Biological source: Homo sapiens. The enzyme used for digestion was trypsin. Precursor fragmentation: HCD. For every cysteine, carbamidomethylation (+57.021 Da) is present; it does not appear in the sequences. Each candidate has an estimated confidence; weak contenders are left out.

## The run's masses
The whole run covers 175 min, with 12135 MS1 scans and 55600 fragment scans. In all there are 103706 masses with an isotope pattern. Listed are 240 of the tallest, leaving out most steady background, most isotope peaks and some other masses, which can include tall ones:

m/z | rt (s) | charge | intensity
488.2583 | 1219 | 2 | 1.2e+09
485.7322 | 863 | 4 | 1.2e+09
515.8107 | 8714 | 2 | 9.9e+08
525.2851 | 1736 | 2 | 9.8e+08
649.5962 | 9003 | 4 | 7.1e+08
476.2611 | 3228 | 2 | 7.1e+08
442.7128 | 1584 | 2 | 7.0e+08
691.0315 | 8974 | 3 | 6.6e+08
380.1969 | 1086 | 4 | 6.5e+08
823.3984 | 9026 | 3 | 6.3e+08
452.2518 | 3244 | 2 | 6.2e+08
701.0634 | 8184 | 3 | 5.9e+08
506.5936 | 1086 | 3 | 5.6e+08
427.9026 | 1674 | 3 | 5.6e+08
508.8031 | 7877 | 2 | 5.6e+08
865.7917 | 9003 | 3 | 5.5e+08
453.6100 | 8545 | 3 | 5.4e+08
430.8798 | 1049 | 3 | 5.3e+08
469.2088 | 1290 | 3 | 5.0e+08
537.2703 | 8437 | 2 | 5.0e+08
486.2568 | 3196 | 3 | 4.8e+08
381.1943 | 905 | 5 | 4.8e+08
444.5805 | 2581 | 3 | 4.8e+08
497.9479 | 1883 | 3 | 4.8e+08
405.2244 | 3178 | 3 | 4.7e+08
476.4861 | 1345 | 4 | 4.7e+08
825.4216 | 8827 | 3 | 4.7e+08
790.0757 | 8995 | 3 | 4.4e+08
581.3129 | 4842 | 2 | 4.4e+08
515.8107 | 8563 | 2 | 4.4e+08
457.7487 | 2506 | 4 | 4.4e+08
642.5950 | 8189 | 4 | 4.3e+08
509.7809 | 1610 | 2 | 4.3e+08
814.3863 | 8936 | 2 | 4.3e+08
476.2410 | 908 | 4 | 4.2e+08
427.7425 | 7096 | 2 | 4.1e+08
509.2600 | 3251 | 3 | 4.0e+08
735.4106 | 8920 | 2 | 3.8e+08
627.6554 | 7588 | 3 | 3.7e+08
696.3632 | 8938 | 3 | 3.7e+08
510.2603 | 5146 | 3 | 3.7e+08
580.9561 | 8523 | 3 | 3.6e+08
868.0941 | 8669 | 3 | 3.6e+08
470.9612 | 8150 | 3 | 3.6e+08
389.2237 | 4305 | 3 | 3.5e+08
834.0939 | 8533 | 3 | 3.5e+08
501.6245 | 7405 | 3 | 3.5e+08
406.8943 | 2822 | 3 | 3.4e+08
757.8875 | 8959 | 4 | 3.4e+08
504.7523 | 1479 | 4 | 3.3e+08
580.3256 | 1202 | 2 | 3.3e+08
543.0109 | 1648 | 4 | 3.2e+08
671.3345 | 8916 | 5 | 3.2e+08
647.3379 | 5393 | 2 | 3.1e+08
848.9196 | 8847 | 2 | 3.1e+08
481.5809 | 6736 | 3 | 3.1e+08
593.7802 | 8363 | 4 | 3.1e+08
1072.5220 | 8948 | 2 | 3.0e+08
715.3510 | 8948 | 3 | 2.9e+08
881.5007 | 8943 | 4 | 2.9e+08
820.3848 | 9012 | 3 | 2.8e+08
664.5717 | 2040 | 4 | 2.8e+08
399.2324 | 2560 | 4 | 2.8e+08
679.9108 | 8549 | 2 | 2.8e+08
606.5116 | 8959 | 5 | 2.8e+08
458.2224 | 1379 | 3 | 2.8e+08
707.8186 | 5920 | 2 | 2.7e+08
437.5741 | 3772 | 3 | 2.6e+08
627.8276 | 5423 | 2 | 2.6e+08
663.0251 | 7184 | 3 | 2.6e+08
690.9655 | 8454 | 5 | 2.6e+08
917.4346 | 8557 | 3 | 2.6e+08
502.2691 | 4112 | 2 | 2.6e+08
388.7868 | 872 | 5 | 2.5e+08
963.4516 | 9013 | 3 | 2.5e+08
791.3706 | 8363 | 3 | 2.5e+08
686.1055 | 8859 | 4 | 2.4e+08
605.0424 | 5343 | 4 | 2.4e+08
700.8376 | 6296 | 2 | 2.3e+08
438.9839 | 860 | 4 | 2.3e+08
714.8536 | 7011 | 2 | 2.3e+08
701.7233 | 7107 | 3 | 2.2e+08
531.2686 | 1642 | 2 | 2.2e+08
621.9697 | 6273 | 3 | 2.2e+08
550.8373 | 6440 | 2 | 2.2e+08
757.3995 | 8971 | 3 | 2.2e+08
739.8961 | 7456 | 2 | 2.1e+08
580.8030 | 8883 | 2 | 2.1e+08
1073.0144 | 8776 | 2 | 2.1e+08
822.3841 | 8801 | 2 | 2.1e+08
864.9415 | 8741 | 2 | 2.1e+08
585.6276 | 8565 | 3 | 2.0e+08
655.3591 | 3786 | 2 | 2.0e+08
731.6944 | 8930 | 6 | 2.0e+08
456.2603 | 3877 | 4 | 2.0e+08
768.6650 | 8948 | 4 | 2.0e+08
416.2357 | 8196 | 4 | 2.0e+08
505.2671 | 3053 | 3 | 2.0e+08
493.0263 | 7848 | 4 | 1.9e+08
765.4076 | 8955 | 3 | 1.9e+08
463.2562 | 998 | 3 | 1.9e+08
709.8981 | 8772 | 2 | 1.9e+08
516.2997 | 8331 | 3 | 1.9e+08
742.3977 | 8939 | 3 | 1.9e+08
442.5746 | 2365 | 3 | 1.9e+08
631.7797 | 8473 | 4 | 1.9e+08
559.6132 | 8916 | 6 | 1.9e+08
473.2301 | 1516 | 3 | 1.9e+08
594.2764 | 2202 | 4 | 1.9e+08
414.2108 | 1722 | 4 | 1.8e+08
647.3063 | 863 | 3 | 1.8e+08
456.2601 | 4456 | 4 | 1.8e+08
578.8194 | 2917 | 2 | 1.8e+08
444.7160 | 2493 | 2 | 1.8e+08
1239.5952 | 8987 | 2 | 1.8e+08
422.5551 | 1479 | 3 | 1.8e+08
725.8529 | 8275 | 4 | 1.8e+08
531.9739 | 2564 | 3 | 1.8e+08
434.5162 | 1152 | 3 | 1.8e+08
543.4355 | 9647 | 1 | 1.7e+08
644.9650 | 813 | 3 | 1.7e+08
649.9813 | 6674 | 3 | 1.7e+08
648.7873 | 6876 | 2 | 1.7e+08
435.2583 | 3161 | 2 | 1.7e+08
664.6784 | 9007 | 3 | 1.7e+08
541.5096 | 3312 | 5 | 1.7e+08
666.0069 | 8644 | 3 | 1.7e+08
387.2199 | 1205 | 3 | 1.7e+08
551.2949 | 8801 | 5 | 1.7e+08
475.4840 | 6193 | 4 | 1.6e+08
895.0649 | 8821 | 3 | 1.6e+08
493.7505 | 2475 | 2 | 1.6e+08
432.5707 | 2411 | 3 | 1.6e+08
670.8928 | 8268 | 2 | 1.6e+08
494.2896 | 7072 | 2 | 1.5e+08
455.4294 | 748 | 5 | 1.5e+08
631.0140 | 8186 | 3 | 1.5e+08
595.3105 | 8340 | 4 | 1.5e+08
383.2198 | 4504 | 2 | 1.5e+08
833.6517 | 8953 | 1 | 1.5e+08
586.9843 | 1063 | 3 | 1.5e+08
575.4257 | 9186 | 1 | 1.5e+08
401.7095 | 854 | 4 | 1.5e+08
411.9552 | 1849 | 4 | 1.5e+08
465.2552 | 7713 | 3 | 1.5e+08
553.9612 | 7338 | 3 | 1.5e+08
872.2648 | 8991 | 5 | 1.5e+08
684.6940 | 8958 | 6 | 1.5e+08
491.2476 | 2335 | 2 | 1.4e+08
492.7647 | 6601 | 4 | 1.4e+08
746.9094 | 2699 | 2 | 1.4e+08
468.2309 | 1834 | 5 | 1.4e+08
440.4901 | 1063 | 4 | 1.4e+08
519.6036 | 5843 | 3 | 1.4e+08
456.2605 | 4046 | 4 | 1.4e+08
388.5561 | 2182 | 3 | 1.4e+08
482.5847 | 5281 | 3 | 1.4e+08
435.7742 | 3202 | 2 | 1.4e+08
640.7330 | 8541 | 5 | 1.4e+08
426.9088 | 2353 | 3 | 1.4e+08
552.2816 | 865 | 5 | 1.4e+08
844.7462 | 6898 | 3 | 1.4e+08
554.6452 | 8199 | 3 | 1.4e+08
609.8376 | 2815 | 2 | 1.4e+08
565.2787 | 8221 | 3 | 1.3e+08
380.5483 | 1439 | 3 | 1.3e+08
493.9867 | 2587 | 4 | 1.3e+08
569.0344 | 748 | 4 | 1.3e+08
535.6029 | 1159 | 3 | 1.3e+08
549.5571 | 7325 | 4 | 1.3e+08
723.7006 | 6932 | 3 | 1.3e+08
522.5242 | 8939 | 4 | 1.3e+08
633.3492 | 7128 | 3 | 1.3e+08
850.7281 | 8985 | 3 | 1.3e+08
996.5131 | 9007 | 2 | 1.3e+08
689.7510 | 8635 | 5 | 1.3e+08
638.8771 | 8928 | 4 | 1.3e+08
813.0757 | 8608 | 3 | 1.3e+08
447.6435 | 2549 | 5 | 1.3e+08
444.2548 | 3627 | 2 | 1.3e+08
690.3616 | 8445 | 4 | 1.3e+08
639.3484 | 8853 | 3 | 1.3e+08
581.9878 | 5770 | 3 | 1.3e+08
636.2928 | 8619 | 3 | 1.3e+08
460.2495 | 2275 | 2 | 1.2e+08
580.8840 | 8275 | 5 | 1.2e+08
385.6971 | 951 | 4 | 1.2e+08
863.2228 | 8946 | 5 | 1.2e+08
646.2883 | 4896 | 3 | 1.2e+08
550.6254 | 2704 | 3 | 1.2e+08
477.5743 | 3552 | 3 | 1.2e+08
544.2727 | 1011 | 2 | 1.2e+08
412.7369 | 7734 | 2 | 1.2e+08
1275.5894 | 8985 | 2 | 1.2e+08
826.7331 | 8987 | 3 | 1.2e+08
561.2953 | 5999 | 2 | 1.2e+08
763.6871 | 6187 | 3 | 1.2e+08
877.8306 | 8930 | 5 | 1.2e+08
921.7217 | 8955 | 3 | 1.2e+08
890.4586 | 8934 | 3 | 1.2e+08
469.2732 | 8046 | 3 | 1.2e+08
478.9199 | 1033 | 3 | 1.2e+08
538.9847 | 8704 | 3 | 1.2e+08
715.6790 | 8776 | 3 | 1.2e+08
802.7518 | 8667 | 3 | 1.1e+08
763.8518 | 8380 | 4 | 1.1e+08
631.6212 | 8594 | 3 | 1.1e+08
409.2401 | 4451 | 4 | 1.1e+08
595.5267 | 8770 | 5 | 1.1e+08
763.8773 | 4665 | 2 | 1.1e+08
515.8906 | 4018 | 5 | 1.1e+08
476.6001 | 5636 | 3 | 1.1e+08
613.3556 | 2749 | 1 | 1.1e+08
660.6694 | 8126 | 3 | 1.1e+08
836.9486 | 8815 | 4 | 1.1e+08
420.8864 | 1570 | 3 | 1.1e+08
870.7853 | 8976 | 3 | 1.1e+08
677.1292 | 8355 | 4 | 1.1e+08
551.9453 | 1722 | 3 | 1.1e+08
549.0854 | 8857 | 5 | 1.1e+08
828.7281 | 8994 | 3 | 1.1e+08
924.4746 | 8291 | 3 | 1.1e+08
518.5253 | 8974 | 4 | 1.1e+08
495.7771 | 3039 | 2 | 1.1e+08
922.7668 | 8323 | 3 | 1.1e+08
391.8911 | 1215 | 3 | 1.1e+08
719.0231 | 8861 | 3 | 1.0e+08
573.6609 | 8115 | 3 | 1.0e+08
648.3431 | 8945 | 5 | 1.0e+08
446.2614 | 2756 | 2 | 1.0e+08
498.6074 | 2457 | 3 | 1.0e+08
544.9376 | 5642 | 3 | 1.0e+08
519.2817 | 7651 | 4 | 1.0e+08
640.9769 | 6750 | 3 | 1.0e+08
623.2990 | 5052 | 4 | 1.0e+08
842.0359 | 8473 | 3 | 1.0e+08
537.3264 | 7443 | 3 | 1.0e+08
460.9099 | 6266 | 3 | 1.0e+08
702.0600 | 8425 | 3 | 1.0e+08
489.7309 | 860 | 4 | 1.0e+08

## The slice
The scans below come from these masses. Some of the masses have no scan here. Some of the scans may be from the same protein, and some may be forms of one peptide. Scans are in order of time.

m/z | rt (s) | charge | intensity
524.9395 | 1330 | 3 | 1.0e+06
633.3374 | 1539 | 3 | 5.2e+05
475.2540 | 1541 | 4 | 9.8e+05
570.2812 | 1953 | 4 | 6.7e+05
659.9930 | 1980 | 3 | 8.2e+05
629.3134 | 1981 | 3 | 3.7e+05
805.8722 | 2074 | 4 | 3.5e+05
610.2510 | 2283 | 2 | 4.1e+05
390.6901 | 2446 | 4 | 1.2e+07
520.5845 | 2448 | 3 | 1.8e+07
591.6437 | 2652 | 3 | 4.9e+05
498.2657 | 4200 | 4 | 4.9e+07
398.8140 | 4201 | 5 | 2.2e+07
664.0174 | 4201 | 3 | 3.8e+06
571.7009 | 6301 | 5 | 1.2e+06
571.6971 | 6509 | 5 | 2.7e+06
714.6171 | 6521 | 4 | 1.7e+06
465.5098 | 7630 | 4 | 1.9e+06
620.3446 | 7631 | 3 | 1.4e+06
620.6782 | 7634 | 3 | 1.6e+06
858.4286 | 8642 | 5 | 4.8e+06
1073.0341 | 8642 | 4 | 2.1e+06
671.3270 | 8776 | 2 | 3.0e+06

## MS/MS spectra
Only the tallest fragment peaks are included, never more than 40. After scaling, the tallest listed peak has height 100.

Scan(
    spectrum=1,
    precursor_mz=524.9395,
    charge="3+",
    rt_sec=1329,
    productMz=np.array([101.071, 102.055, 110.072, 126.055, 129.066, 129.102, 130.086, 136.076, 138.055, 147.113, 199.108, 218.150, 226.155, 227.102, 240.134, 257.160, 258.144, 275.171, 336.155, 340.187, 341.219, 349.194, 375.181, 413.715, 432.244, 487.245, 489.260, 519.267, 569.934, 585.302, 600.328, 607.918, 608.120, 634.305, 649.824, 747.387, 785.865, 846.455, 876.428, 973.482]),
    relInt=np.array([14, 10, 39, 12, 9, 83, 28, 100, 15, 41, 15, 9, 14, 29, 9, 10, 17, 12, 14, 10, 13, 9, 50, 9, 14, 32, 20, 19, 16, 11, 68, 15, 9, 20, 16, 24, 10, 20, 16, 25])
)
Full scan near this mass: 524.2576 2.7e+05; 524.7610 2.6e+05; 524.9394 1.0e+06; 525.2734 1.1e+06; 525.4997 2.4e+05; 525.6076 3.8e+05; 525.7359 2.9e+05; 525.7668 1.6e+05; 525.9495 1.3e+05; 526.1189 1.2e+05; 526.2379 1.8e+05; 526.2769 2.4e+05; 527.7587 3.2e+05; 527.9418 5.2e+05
Ranking:
  RMSPKPELTEEQK (confident)
Protein: Centrin-2 (CETN2, P41208)
Assigned peaks: 101.07 (imm(Q)); 102.06 (imm(E)); 129.10 (y1-H2O); 130.09 (y1-NH3); 147.11 (y1); 199.11 (internal-PE-CO); 226.16 (internal-PK); 227.10 (internal-PE); 257.16 (y2-H2O); 258.14 (y2-NH3); 275.17 (y2); 340.19 (b6-H2O(2+)); 349.19 (b6(2+)); 375.18 (b3); 413.72 (b7(2+)); 487.25 (y8(2+)); 519.27 (precursor-NH3(3+)); 585.30 (b10(2+)); 600.33 (b5); 634.31 (y5); 649.82 (b11(2+)); 747.39 (y6); 876.43 (y7); 973.48 (y8)

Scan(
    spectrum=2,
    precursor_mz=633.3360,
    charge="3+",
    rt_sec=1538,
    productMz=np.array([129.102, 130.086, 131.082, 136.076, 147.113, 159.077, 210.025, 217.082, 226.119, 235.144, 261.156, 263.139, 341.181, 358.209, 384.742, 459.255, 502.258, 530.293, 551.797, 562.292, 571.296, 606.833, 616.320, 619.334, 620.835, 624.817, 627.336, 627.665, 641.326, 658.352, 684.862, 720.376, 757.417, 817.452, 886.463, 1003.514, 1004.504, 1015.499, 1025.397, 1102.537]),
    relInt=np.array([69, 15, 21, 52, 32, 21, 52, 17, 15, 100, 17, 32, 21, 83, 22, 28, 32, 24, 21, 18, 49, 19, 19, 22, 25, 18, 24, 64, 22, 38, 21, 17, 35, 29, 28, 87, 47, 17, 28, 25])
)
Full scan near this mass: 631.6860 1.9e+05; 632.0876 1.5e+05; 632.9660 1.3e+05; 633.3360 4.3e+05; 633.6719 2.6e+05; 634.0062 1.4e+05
Ranking:
  VERKPSVSEEVQATPNK (confident)
Protein: G patch domain-containing protein 8 (GPATCH8, Q9UKJ3)
Assigned peaks: 129.10 (y1-H2O); 130.09 (y1-NH3); 131.08 (y2(2+)); 147.11 (y1); 217.08 (internal-SE); 261.16 (y2); 341.18 (y3-NH3); 358.21 (y3); 459.26 (y4); 530.29 (y5); 562.29 (b10-H2O(2+)); 571.30 (b10(2+)); 620.84 (b11(2+)); 627.34 (precursor-H2O(3+)); 627.67 (precursor-NH3(3+)); 641.33 (y6-NH3); 658.35 (y6); 684.86 (b12(2+)); 720.38 (b13(2+)); 757.42 (y7); 886.46 (y8); 1015.50 (y9); 1102.54 (y10)

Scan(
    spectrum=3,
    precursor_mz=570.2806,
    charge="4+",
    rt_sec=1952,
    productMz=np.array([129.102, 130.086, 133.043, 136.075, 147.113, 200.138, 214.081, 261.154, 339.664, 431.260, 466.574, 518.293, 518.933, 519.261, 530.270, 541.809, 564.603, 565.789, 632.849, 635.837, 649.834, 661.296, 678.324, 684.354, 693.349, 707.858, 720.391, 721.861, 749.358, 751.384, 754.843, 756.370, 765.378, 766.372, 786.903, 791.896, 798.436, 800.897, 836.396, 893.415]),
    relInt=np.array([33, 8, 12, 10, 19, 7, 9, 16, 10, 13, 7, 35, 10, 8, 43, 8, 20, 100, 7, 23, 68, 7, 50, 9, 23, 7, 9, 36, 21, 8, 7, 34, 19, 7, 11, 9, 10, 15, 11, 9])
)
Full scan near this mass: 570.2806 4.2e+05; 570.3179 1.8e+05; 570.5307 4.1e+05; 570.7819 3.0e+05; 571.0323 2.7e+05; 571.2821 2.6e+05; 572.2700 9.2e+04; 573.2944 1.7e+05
Ranking:
  IVRSSGGRMDAPASGSACSGLNK (confident)
Protein: G patch domain-containing protein 8 (GPATCH8, Q9UKJ3)
Assigned peaks: 129.10 (y1-H2O); 130.09 (y1-NH3); 133.04 (imm(C(cam))); 147.11 (y1); 261.15 (y2); 339.66 (y6(2+)); 431.26 (y4); 518.29 (y5); 530.27 (b10(2+)); 565.79 (b11(2+)); 649.83 (b13(2+)); 661.30 (y6-NH3); 678.32 (y6); 684.35 (b14-H2O(2+)); 693.35 (b14(2+)); 721.86 (b15(2+)); 749.36 (y7); 756.37 (b16-H2O(2+)); 765.38 (b16(2+)); 791.90 (b17-H2O(2+)); 800.90 (b17(2+)); 836.40 (y8); 893.42 (y9)

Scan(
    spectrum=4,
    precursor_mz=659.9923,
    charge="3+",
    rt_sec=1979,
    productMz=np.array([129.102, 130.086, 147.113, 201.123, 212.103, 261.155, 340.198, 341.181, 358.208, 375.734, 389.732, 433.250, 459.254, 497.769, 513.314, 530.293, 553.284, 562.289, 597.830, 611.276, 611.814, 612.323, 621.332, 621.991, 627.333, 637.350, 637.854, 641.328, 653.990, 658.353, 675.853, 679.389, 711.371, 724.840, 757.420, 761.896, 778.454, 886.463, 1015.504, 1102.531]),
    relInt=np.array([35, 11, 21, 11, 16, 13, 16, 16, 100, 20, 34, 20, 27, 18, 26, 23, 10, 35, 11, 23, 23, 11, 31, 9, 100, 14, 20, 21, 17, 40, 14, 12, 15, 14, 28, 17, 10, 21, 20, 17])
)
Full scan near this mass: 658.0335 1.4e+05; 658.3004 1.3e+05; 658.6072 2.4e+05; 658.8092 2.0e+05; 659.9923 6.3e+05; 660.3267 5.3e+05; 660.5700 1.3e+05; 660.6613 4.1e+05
Relative to scan 2, the neutral mass is about 79.97 Da heavier. The peaks in common include scan 2's y3, y4, y5, y6, y7, y8, y9 and y10. Moved by the same mass, divided by the ion's charge: that scan's b10(2+) to 611.28, b12(2+) to 724.84.
Ranking:
  VERKPS(ph)VSEEVQATPNK (probable)
Protein: G patch domain-containing protein 8 (GPATCH8, Q9UKJ3)
Assigned peaks: 129.10 (y1-H2O); 130.09 (y1-NH3); 147.11 (y1); 201.12 (a2); 212.10 (internal-PN); 261.16 (y2); 340.20 (b6-H3PO4(2+)); 341.18 (y3-NH3); 358.21 (y3); 389.73 (b7-H3PO4(2+)); 433.25 (b8-H3PO4(2+)); 459.25 (y4); 497.77 (b9-H3PO4(2+)); 513.31 (b4); 530.29 (y5); 562.29 (b10-H3PO4(2+)); 611.28 (b10(2+)); 627.33 (precursor-H3PO4(3+)); 641.33 (y6-NH3); 653.99 (precursor-H2O(3+)); 658.35 (y6); 675.85 (b12-H3PO4(2+)); 679.39 (b6-H3PO4); 711.37 (b13-H3PO4(2+)); 724.84 (b12(2+)); 757.42 (y7); 761.90 (b14-H3PO4(2+)); 778.45 (b7-H3PO4); 886.46 (y8); 1015.50 (y9); 1102.53 (y10)

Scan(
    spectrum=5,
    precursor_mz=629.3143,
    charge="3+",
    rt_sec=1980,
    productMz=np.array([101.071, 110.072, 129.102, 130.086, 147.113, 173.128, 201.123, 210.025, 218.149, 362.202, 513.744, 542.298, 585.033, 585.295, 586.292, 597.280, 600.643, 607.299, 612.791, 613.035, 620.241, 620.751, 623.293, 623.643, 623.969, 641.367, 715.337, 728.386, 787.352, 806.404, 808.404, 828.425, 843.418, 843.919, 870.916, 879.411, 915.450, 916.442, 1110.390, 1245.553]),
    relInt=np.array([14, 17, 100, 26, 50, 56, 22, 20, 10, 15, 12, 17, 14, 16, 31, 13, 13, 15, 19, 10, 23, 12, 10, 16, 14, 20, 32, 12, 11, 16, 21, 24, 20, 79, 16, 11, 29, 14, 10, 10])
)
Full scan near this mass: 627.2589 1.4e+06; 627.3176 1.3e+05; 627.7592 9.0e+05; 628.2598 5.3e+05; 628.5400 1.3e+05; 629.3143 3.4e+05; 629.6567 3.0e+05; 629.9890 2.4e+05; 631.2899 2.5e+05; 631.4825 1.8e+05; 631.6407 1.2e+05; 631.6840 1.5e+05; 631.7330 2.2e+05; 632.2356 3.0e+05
Ranking:
  KALGGDVSDQSLESHSQK (confident)
Protein: G patch domain-containing protein 8 (GPATCH8, Q9UKJ3)
Assigned peaks: 101.07 (imm(Q)); 110.07 (imm(H)); 129.10 (y1-H2O); 130.09 (y1-NH3); 147.11 (y1); 173.13 (internal-SL-CO); 201.12 (internal-SL); 362.20 (y3); 513.74 (y9-NH3(2+)); 542.30 (b6); 586.29 (y5); 623.29 (y11(2+)); 623.64 (precursor-NH3(3+)); 641.37 (b7); 715.34 (y6); 728.39 (b8); 787.35 (y15(2+)); 828.43 (y7); 843.42 (b9); 870.92 (y17-NH3(2+)); 879.41 (y17(2+)); 915.45 (y8); 1245.55 (y11)

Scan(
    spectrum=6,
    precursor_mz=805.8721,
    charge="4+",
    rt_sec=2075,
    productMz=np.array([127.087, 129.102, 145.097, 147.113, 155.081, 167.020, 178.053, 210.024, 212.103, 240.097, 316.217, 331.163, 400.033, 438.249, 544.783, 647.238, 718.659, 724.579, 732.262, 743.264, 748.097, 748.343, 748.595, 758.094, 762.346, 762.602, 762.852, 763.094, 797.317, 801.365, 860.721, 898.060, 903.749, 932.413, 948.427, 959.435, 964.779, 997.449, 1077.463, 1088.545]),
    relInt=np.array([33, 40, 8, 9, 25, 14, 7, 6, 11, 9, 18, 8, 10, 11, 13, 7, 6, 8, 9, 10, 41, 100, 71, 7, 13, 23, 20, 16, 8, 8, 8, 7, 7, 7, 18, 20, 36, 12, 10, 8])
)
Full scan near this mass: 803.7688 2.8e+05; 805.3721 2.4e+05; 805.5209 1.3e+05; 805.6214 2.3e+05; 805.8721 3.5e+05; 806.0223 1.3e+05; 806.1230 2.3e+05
Ranking:
  ATGPPSQNSNIGTGRGSEGDCSPEDKNSVTAK with an M+2 precursor (possible)
Protein: G patch domain-containing protein 8 (GPATCH8, Q9UKJ3), if the peptide is right
Assigned peaks: 129.10 (y1-H2O); 145.10 (a2); 147.11 (y1); 155.08 (b2-H2O); 212.10 (b3-H2O); 544.78 (y10(2+)); 748.10 (y29(4+)); 748.34 (y29(4+) M+1); 748.60 (y29(4+) M+2); 762.35 (y30(4+)); 762.60 (y30(4+) M+1); 762.85 (y30(4+) M+2); 860.72 (y25(3+)); 932.41 (y27(3+)); 964.78 (y28(3+)); 997.45 (y19(2+)); 1088.55 (y10)

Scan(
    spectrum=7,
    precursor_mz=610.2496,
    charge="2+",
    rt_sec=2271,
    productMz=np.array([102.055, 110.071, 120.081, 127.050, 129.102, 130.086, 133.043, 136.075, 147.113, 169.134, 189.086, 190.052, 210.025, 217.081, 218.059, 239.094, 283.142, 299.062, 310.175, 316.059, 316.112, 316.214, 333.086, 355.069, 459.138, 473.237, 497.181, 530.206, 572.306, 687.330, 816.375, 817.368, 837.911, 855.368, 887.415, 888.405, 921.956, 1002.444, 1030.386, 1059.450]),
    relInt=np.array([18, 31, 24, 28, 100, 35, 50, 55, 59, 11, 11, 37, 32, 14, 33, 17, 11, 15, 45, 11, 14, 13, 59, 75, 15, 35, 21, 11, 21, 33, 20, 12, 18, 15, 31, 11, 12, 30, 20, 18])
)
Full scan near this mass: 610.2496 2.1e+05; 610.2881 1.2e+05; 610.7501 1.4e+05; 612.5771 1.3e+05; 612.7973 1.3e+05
Ranking:
  CGDAEDVYYK (confident)
Protein: Adhesion G protein-coupled receptor L3 (ADGRL3, Q9HAR2)
Assigned peaks: 102.06 (imm(E)); 129.10 (y1-H2O); 130.09 (y1-NH3); 133.04 (a1); 136.08 (imm(Y)); 147.11 (y1); 218.06 (b2); 310.18 (y2); 316.11 (internal-DAE); 333.09 (b3); 473.24 (y3); 572.31 (y4); 687.33 (y5); 816.38 (y6); 887.42 (y7); 1002.44 (y8)

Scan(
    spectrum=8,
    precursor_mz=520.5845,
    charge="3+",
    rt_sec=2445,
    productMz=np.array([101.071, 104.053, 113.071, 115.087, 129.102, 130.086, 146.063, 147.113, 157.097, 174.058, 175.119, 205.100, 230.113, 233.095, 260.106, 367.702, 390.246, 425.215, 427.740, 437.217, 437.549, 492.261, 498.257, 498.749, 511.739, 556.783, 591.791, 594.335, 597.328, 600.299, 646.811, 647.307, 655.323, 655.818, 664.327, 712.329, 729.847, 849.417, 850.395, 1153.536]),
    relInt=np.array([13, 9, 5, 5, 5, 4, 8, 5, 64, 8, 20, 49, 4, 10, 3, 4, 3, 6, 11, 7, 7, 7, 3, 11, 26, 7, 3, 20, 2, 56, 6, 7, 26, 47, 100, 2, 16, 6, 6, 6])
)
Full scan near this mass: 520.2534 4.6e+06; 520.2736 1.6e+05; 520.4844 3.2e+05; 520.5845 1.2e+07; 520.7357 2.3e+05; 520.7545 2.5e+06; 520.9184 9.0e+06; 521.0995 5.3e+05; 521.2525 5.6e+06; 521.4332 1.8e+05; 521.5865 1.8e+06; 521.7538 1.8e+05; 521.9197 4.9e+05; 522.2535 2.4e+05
Ranking:
  TMQSEETRVWHR (confident)
Protein: Calcium/calmodulin-dependent protein kinase type II subunit delta (CAMK2D, Q13557)
Assigned peaks: 101.07 (imm(Q)); 104.05 (imm(M)); 175.12 (y1); 205.10 (a2); 233.10 (b2); 260.11 (internal-MQ); 427.74 (y6(2+)); 492.26 (y7(2+)); 498.26 (y3); 556.78 (y8(2+)); 591.79 (y9-NH3(2+)); 597.33 (y4); 600.30 (y9(2+)); 655.32 (y10-H2O(2+)); 655.82 (y10-NH3(2+)); 664.33 (y10(2+)); 729.85 (y11(2+))

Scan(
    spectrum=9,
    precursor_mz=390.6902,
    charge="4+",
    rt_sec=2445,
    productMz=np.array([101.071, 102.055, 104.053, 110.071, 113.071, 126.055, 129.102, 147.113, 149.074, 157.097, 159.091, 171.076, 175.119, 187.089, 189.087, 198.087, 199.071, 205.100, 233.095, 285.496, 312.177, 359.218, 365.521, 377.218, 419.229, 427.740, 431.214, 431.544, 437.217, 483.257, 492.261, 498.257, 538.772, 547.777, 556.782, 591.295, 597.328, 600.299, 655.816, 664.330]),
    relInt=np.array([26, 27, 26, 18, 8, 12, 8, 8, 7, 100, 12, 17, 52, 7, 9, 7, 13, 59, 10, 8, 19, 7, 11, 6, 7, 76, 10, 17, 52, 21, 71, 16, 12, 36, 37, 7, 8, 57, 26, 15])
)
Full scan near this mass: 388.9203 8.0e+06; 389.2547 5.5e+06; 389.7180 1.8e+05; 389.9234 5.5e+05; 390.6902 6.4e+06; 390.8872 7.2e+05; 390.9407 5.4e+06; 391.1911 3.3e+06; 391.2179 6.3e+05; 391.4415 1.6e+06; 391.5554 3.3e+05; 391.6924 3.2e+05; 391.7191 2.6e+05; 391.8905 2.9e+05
The same neutral mass as scan 8, at another charge and at about the same time. Recurring here: scan 8's y1, y3, y4, y6(2+), y7(2+), y8(2+), y9(2+) and y10(2+).
Ranking:
  TMQSEETRVWHR (confident)
Protein: Calcium/calmodulin-dependent protein kinase type II subunit delta (CAMK2D, Q13557)
Assigned peaks: 101.07 (imm(Q)); 102.06 (imm(E)); 104.05 (imm(M)); 110.07 (imm(H)); 159.09 (imm(W)); 175.12 (y1); 205.10 (a2); 233.10 (b2); 285.50 (y6(3+)); 312.18 (y2); 377.22 (y5(2+)); 419.23 (y6-NH3(2+)); 427.74 (y6(2+)); 483.26 (y7-H2O(2+)); 492.26 (y7(2+)); 498.26 (y3); 547.78 (y8-H2O(2+)); 556.78 (y8(2+)); 591.30 (y9-H2O(2+)); 597.33 (y4); 600.30 (y9(2+)); 655.82 (y10-NH3(2+)); 664.33 (y10(2+))

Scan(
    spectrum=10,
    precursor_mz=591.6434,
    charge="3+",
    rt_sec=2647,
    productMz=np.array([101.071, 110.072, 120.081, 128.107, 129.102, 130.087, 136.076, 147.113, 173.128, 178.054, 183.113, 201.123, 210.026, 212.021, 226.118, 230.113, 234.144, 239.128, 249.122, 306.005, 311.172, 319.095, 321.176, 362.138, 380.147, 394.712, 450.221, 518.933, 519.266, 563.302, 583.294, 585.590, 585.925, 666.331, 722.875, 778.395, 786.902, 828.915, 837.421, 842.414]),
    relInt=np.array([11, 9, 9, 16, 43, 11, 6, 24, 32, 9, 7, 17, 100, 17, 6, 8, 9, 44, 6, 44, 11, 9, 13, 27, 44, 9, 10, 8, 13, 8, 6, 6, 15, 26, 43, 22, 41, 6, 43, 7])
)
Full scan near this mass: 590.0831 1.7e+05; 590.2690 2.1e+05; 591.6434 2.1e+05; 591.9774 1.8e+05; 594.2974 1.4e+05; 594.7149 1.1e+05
Ranking:
  VTQINDRSAPQIESSK (confident)
Protein: WAS/WASL-interacting protein family member 3 (WIPF3, A6NGB9)
Assigned peaks: 101.07 (imm(Q)); 129.10 (y1-H2O); 130.09 (y1-NH3); 147.11 (y1); 173.13 (a2); 183.11 (b2-H2O); 201.12 (b2); 226.12 (internal-PQ); 230.11 (internal-TQ); 234.14 (y2); 311.17 (b3-H2O); 321.18 (y3); 394.71 (y7(2+)); 450.22 (y4); 563.30 (y5); 666.33 (y12(2+)); 722.88 (y13(2+)); 778.40 (y14-NH3(2+)); 786.90 (y14(2+)); 828.92 (y15-NH3(2+)); 837.42 (y15(2+)); 842.41 (y8-NH3)

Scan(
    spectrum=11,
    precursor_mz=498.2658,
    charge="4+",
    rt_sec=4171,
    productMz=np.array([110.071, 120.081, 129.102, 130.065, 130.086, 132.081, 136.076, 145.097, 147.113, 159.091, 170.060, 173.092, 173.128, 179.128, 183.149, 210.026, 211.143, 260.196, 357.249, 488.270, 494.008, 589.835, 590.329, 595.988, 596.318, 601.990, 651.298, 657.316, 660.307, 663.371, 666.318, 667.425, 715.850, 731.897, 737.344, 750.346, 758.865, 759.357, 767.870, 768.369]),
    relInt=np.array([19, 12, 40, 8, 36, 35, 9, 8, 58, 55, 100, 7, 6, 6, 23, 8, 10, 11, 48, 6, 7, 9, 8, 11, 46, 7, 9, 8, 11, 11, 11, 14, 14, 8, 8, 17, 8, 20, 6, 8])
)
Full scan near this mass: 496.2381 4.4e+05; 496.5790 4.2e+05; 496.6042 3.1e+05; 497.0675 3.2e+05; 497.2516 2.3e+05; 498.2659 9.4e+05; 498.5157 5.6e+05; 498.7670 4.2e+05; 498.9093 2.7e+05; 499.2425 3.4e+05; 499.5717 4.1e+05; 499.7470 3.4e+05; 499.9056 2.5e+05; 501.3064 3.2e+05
Ranking:
  WQNVHFHRSGSPTVPIK (confident)
Protein: Calcium/calmodulin-dependent protein kinase type II subunit delta (CAMK2D, Q13557)
Assigned peaks: 110.07 (imm(H)); 120.08 (imm(F)); 129.10 (y1-H2O); 130.09 (y1-NH3); 147.11 (y1); 159.09 (imm(W)); 179.13 (y3(2+)); 183.15 (internal-PI-CO); 211.14 (internal-PI); 260.20 (y2); 357.25 (y3); 488.27 (y13(3+)); 494.01 (precursor-NH3(4+)); 589.84 (y11(2+)); 601.99 (y16(3+)); 660.31 (b11-NH3(2+)); 663.37 (y12(2+)); 731.90 (y13(2+)); 758.87 (b13-H2O(2+)); 759.36 (b13-NH3(2+)); 767.87 (b13(2+)); 768.37 (b13(2+) M+1)

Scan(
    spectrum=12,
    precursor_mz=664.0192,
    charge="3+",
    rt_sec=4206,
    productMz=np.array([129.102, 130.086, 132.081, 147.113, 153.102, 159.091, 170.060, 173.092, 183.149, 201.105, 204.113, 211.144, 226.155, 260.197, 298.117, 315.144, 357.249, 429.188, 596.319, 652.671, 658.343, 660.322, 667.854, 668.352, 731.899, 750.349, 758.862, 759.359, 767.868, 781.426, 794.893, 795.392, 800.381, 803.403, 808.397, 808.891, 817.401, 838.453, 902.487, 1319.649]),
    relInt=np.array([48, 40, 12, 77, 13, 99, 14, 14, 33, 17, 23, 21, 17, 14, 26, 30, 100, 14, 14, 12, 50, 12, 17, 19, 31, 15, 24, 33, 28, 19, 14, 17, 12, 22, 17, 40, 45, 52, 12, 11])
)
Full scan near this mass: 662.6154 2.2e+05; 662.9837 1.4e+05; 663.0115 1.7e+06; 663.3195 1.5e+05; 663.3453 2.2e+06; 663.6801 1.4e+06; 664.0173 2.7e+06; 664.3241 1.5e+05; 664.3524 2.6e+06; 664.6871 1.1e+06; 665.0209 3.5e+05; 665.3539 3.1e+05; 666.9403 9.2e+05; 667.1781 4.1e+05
The same neutral mass as scan 11, in a different charge state. Shared peaks include scan 11's b13(2+), y1, y2, y3 and y13(2+).
Ranking:
  WQNVHFHRSGSPTVPIK (confident)
Protein: Calcium/calmodulin-dependent protein kinase type II subunit delta (CAMK2D, Q13557)
Assigned peaks: 129.10 (y1-H2O); 130.09 (y1-NH3); 147.11 (y1); 159.09 (imm(W)); 183.15 (internal-PI-CO); 211.14 (internal-PI); 260.20 (y2); 298.12 (b2-NH3); 315.14 (b2); 357.25 (y3); 429.19 (b3); 658.34 (precursor-NH3(3+)); 731.90 (y13(2+)); 758.86 (b13-H2O(2+)); 759.36 (b13-NH3(2+)); 767.87 (b13(2+)); 781.43 (y14(2+)); 808.40 (b14-H2O(2+)); 808.89 (b14-NH3(2+)); 817.40 (b14(2+)); 838.45 (y15(2+)); 902.49 (y16(2+))

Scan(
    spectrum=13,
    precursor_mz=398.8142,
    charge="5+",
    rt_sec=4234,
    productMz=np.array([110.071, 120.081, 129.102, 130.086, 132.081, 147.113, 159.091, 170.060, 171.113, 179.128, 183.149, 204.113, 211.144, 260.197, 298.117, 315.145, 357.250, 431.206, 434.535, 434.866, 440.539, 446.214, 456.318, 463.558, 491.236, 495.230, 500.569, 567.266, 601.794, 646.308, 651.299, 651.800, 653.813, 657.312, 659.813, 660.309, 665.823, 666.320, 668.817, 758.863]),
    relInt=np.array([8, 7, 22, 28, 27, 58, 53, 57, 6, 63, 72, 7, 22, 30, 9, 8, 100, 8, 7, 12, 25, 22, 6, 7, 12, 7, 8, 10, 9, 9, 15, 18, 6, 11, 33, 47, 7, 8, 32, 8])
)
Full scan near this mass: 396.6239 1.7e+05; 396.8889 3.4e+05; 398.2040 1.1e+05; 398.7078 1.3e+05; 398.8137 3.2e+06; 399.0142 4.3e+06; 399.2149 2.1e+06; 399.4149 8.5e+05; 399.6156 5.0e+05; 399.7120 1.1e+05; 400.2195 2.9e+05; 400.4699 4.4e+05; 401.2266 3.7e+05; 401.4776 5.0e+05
Same neutral mass as scan 11, in a different charge state. The peaks in common include scan 11's y1, y2, y3 and y3(2+).
Ranking:
  WQNVHFHRSGSPTVPIK (probable)
Protein: Calcium/calmodulin-dependent protein kinase type II subunit delta (CAMK2D, Q13557)
Assigned peaks: 110.07 (imm(H)); 120.08 (imm(F)); 129.10 (y1-H2O); 130.09 (y1-NH3); 147.11 (y1); 159.09 (imm(W)); 179.13 (y3(2+)); 183.15 (internal-PI-CO); 211.14 (internal-PI); 260.20 (y2); 298.12 (b2-NH3); 315.15 (b2); 357.25 (y3); 446.21 (b11(3+)); 456.32 (y4); 659.81 (b11-H2O(2+)); 660.31 (b11-NH3(2+)); 668.82 (b11(2+)); 758.86 (b13-H2O(2+))

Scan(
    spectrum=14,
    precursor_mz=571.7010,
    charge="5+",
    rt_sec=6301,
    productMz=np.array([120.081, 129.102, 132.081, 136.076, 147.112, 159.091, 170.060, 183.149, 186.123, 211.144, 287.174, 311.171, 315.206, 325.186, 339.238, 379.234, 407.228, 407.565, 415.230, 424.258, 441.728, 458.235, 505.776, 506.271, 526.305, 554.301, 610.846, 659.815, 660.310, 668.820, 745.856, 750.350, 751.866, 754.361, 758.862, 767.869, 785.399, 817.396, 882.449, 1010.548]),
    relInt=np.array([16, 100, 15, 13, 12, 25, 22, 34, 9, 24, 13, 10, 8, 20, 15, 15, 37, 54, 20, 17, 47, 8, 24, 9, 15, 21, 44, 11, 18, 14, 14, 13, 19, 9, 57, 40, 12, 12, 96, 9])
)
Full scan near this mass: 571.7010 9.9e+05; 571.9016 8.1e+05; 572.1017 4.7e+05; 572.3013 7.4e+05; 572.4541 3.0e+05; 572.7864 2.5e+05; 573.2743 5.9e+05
Ranking:
  WQNVHFHRSGSPTVPIKPPCIPNGK with an M+1 precursor (probable)
Protein: Calcium/calmodulin-dependent protein kinase type II subunit delta (CAMK2D, Q13557)
Assigned peaks: 120.08 (imm(F)); 129.10 (y1-H2O); 147.11 (y1); 159.09 (imm(W)); 183.15 (internal-PI-CO); 186.12 (y2-H2O); 211.14 (internal-PI); 325.19 (internal-IPN); 339.24 (internal-PIK); 407.57 (y11(3+)); 415.23 (y4); 441.73 (y8(2+)); 505.78 (y9(2+)); 610.85 (y11(2+)); 659.82 (b11-H2O(2+)); 660.31 (b11-NH3(2+)); 668.82 (b11(2+)); 758.86 (b13-H2O(2+)); 767.87 (b13(2+)); 785.40 (y7); 817.40 (b14(2+)); 882.45 (y8); 1010.55 (y9)

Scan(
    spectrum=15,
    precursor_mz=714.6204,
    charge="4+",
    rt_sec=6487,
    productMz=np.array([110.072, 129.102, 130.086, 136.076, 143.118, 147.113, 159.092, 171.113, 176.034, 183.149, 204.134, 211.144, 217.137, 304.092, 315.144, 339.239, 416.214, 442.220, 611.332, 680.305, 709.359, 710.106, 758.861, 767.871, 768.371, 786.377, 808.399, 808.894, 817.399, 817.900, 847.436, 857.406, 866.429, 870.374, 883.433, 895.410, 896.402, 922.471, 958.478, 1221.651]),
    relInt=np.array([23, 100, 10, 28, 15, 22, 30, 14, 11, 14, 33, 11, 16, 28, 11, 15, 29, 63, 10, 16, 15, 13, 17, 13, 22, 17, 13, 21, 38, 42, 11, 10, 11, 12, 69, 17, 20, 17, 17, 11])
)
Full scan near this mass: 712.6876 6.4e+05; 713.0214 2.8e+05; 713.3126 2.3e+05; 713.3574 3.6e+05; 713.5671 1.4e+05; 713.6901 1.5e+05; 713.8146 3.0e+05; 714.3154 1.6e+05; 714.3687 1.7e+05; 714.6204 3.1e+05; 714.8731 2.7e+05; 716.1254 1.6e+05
Ranking:
  WQNVHFHRSGSPTVPIKPPCIPN(deam)GK with an M+1 precursor (probable)
Protein: Calcium/calmodulin-dependent protein kinase type II subunit delta (CAMK2D, Q13557)
Assigned peaks: 110.07 (imm(H)); 129.10 (y1-H2O); 130.09 (y1-NH3); 147.11 (y1); 159.09 (imm(W)); 183.15 (internal-PI-CO); 204.13 (y2); 211.14 (internal-PI); 315.14 (b2); 339.24 (internal-PIK); 416.21 (y4); 442.22 (y8(2+)); 611.33 (y11(2+)); 680.31 (internal-PPCIPN(deam)); 710.11 (precursor-NH3(4+)); 758.86 (b13-H2O(2+)); 767.87 (b13(2+)); 768.37 (b13(2+) M+1); 786.38 (y7); 808.40 (b14-H2O(2+)); 808.89 (b14-NH3(2+)); 817.40 (b14(2+)); 817.90 (b14(2+) M+1); 847.44 (y23(3+)); 857.41 (b15-NH3(2+)); 883.43 (y8); 922.47 (b16(2+)); 1221.65 (y11)

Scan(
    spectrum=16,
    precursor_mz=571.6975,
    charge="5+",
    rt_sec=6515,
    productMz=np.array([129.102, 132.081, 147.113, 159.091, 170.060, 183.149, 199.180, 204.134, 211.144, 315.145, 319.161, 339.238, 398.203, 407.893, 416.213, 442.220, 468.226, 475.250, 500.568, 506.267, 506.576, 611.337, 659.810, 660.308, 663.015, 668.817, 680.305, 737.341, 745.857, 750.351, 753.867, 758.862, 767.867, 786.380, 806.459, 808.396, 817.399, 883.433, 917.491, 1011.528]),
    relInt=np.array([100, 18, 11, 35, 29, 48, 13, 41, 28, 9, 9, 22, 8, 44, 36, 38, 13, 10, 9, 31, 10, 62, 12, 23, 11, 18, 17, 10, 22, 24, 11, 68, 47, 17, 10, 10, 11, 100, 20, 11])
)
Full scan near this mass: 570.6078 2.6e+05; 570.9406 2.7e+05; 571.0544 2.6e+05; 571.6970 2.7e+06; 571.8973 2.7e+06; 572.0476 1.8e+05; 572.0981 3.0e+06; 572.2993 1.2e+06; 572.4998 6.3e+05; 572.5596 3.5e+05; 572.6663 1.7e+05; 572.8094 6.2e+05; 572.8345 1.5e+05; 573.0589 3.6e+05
Against scan 12, the neutral mass is about 864.42 Da heavier. Shared peaks include scan 12's b2, b13(2+), b14(2+) and y1.
Ranking:
  WQNVHFHRSGSPTVPIKPPCIPN(deam)GK (confident)
Protein: Calcium/calmodulin-dependent protein kinase type II subunit delta (CAMK2D, Q13557)
Assigned peaks: 129.10 (y1-H2O); 147.11 (y1); 159.09 (imm(W)); 183.15 (internal-PI-CO); 204.13 (y2); 211.14 (internal-PI); 315.15 (b2); 319.16 (y3); 339.24 (internal-PIK); 398.20 (y4-H2O); 407.89 (y11(3+)); 416.21 (y4); 442.22 (y8(2+)); 468.23 (internal-PPCI); 506.27 (y9(2+)); 611.34 (y11(2+)); 659.81 (b11-H2O(2+)); 660.31 (b11-NH3(2+)); 668.82 (b11(2+)); 680.31 (internal-PPCIPN(deam)); 758.86 (b13-H2O(2+)); 767.87 (b13(2+)); 786.38 (y7); 808.40 (b14-H2O(2+)); 817.40 (b14(2+)); 883.43 (y8); 1011.53 (y9)

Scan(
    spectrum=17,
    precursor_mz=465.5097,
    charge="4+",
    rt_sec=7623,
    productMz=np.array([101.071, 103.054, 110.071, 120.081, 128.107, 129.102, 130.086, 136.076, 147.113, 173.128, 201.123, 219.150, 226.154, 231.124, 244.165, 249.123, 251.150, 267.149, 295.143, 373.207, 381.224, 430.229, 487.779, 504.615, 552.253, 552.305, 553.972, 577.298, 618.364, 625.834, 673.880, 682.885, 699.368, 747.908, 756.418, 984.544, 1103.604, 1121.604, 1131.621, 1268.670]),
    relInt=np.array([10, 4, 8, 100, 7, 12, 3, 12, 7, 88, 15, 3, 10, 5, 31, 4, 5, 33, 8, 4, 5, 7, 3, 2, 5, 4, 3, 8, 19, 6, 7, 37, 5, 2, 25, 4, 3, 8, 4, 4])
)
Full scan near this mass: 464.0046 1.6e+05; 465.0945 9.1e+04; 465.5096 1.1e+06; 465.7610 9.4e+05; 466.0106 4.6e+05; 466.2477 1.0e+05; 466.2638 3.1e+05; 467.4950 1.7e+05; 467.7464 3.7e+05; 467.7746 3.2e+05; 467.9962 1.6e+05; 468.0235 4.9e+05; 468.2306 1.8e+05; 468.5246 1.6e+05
Ranking:
  TVFFESLERQLKHPK (confident)
Protein: Ubiquitin-like modifier-activating enzyme 6 (UBA6, A0AVT1)
Assigned peaks: 101.07 (imm(Q)); 110.07 (imm(H)); 120.08 (imm(F)); 129.10 (y1-H2O); 130.09 (y1-NH3); 147.11 (y1); 173.13 (a2); 201.12 (b2); 226.15 (y2-H2O); 244.17 (y2); 267.15 (internal-FF-CO); 295.14 (internal-FF); 381.22 (y3); 504.62 (y12(3+)); 618.36 (y10(2+)); 673.88 (y11-H2O(2+)); 682.89 (y11(2+)); 747.91 (y12-NH3(2+)); 756.42 (y12(2+))

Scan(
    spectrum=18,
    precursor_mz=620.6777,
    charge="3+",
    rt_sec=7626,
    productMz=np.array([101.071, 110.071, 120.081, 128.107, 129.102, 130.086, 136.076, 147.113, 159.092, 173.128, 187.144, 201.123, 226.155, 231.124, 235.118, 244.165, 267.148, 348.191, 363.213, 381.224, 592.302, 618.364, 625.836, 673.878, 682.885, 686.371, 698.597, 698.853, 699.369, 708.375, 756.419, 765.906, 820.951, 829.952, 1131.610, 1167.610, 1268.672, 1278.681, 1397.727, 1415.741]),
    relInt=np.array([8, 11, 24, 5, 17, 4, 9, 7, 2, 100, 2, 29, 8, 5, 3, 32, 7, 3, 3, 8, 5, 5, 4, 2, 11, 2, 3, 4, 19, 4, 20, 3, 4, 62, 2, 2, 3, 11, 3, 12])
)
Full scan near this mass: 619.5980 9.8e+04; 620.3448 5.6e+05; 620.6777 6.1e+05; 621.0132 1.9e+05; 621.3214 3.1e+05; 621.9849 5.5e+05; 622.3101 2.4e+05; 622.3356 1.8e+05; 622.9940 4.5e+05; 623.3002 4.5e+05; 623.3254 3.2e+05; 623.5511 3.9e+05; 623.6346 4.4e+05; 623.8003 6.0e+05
Ranking:
  TVFFESLERQLKHPK with an M+1 precursor (confident)
Protein: Ubiquitin-like modifier-activating enzyme 6 (UBA6, A0AVT1)
Assigned peaks: 101.07 (imm(Q)); 110.07 (imm(H)); 120.08 (imm(F)); 129.10 (y1-H2O); 130.09 (y1-NH3); 147.11 (y1); 173.13 (a2); 201.12 (b2); 226.16 (y2-H2O); 235.12 (internal-HP); 244.17 (y2); 348.19 (b3); 363.21 (y3-H2O); 381.22 (y3); 618.36 (y10(2+)); 673.88 (y11-H2O(2+)); 682.89 (y11(2+)); 756.42 (y12(2+)); 820.95 (y13-H2O(2+)); 829.95 (y13(2+))

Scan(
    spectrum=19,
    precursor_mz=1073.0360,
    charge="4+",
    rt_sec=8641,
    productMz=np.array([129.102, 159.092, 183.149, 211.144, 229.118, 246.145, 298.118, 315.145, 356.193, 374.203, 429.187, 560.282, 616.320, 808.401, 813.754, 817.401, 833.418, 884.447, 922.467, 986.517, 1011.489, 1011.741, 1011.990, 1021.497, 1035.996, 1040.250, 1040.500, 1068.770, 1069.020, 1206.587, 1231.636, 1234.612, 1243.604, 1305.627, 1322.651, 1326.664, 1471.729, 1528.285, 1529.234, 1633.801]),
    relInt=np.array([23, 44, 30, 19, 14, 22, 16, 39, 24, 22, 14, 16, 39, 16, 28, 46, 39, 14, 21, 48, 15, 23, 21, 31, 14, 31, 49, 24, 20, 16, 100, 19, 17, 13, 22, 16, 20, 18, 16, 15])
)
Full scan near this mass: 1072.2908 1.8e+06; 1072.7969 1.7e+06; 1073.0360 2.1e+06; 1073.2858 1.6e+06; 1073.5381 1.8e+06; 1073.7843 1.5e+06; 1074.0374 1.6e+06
Ranking:
  WQNVHFHRSGSPTVPIKPPCIPN(deam)GKENFSGGTSLWQNI with an M+1 precursor (possible)
  WQNVHFHRSGSPTVPIKPPCIPNGKENFSGGTSLWQNI with an M+2 precursor (unlikely)
  WQNVHFHRSGSPTVPIKPPCIPNGKEN(deam)FSGGTSLWQNI with an M+1 precursor (unlikely)
Either deamidation, or the instrument picked a heavier isotope.
Protein: Calcium/calmodulin-dependent protein kinase type II subunit delta (CAMK2D, Q13557)
Assigned peaks (top candidate): 159.09 (imm(W)); 229.12 (y2-NH3); 246.15 (y2); 298.12 (b2-NH3); 315.15 (b2); 356.19 (y3-H2O); 374.20 (y3); 429.19 (b3); 560.28 (y4); 808.40 (b14-H2O(2+)); 813.75 (b21(3+)); 817.40 (b14(2+)); 884.45 (b23(3+)); 922.47 (b16(2+)); 986.52 (b17(2+)); 1633.80 (b14)

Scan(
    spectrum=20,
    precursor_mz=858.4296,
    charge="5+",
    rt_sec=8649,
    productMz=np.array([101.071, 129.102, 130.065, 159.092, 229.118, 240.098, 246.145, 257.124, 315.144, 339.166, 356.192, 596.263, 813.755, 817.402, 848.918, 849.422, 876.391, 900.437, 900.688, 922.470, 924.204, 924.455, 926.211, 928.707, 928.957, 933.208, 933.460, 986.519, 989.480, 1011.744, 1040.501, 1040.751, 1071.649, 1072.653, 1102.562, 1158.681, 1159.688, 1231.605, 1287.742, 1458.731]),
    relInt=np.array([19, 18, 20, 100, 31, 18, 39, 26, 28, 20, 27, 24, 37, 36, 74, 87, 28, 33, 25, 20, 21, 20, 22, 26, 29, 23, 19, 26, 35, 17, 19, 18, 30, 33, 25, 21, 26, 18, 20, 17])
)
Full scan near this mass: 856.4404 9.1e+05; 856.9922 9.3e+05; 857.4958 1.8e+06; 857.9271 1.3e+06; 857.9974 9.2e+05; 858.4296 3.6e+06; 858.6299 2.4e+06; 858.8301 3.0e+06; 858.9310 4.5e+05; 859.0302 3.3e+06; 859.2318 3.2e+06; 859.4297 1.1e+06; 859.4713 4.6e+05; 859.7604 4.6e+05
Ranking:
  WQNVHFHRSGSPTVPIKPPCIPN(deam)GKENFSGGTSLWQNI (possible)
  WQNVHFHRSGSPTVPIKPPCIPNGKENFSGGTSLWQNI with an M+1 precursor (unlikely)
  WQNVHFHRSGSPTVPIKPPCIPNGKEN(deam)FSGGTSLWQNI (unlikely)
Either deamidation, or the instrument picked a heavier isotope.
Protein: Calcium/calmodulin-dependent protein kinase type II subunit delta (CAMK2D, Q13557), if the peptide is right
Assigned peaks (top candidate): 101.07 (imm(Q)); 159.09 (imm(W)); 229.12 (y2-NH3); 246.15 (y2); 315.14 (b2); 356.19 (y3-H2O); 813.76 (b21(3+)); 817.40 (b14(2+)); 922.47 (b16(2+)); 986.52 (b17(2+))

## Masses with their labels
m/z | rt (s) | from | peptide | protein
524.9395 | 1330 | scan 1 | RMSPKPELTEEQK | CETN2
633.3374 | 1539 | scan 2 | VERKPSVSEEVQATPNK | GPATCH8
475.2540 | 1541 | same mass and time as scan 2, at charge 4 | VERKPSVSEEVQATPNK | GPATCH8
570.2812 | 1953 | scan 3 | IVRSSGGRMDAPASGSACSGLNK | GPATCH8
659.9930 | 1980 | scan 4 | VERKPS(ph)VSEEVQATPNK | GPATCH8
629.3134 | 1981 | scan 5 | KALGGDVSDQSLESHSQK | GPATCH8
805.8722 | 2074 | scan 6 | ATGPPSQNSNIGTGRGSEGDCSPEDKNSVTAK with an M+2 precursor (uncertain) | GPATCH8, if the peptide is right
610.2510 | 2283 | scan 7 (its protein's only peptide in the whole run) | CGDAEDVYYK | ADGRL3 (rests on one peptide)
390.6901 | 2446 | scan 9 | TMQSEETRVWHR | CAMK2D
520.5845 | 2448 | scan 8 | TMQSEETRVWHR | CAMK2D
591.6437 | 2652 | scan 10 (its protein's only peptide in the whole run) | VTQINDRSAPQIESSK | WIPF3 (rests on one peptide)
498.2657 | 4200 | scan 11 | WQNVHFHRSGSPTVPIK | CAMK2D
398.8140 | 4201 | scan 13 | WQNVHFHRSGSPTVPIK | CAMK2D
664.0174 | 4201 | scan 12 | WQNVHFHRSGSPTVPIK | CAMK2D
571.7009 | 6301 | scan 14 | WQNVHFHRSGSPTVPIKPPCIPNGK with an M+1 precursor | CAMK2D
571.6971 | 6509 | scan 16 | WQNVHFHRSGSPTVPIKPPCIPN(deam)GK | CAMK2D
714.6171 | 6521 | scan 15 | WQNVHFHRSGSPTVPIKPPCIPN(deam)GK with an M+1 precursor | CAMK2D
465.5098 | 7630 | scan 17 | TVFFESLERQLKHPK | UBA6
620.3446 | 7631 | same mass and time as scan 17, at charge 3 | TVFFESLERQLKHPK | UBA6
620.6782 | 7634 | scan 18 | TVFFESLERQLKHPK with an M+1 precursor | UBA6
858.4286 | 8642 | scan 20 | WQNVHFHRSGSPTVPIKPPCIPN(deam)GKENFSGGTSLWQNI (only a guess) | CAMK2D, if the peptide is right
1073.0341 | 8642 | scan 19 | WQNVHFHRSGSPTVPIKPPCIPN(deam)GKENFSGGTSLWQNI with an M+1 precursor (uncertain) | CAMK2D
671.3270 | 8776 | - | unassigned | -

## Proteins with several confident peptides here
- Scans 2, 3, 4 and 5: 3 peptides of G patch domain-containing protein 8 (GPATCH8, Q9UKJ3). These scans cover residues 484-501, 622-644 and 1102-1118 of its 1502 residues. Scan 6 may belong here too.
- Scans 8, 9, 11, 12, 13, 14, 15, 16 and 19: 4 peptides of Calcium/calmodulin-dependent protein kinase type II subunit delta (CAMK2D, Q13557). These scans cover residues 446-457 and 462-499 of its 499 residues. Scan 20 may belong here too.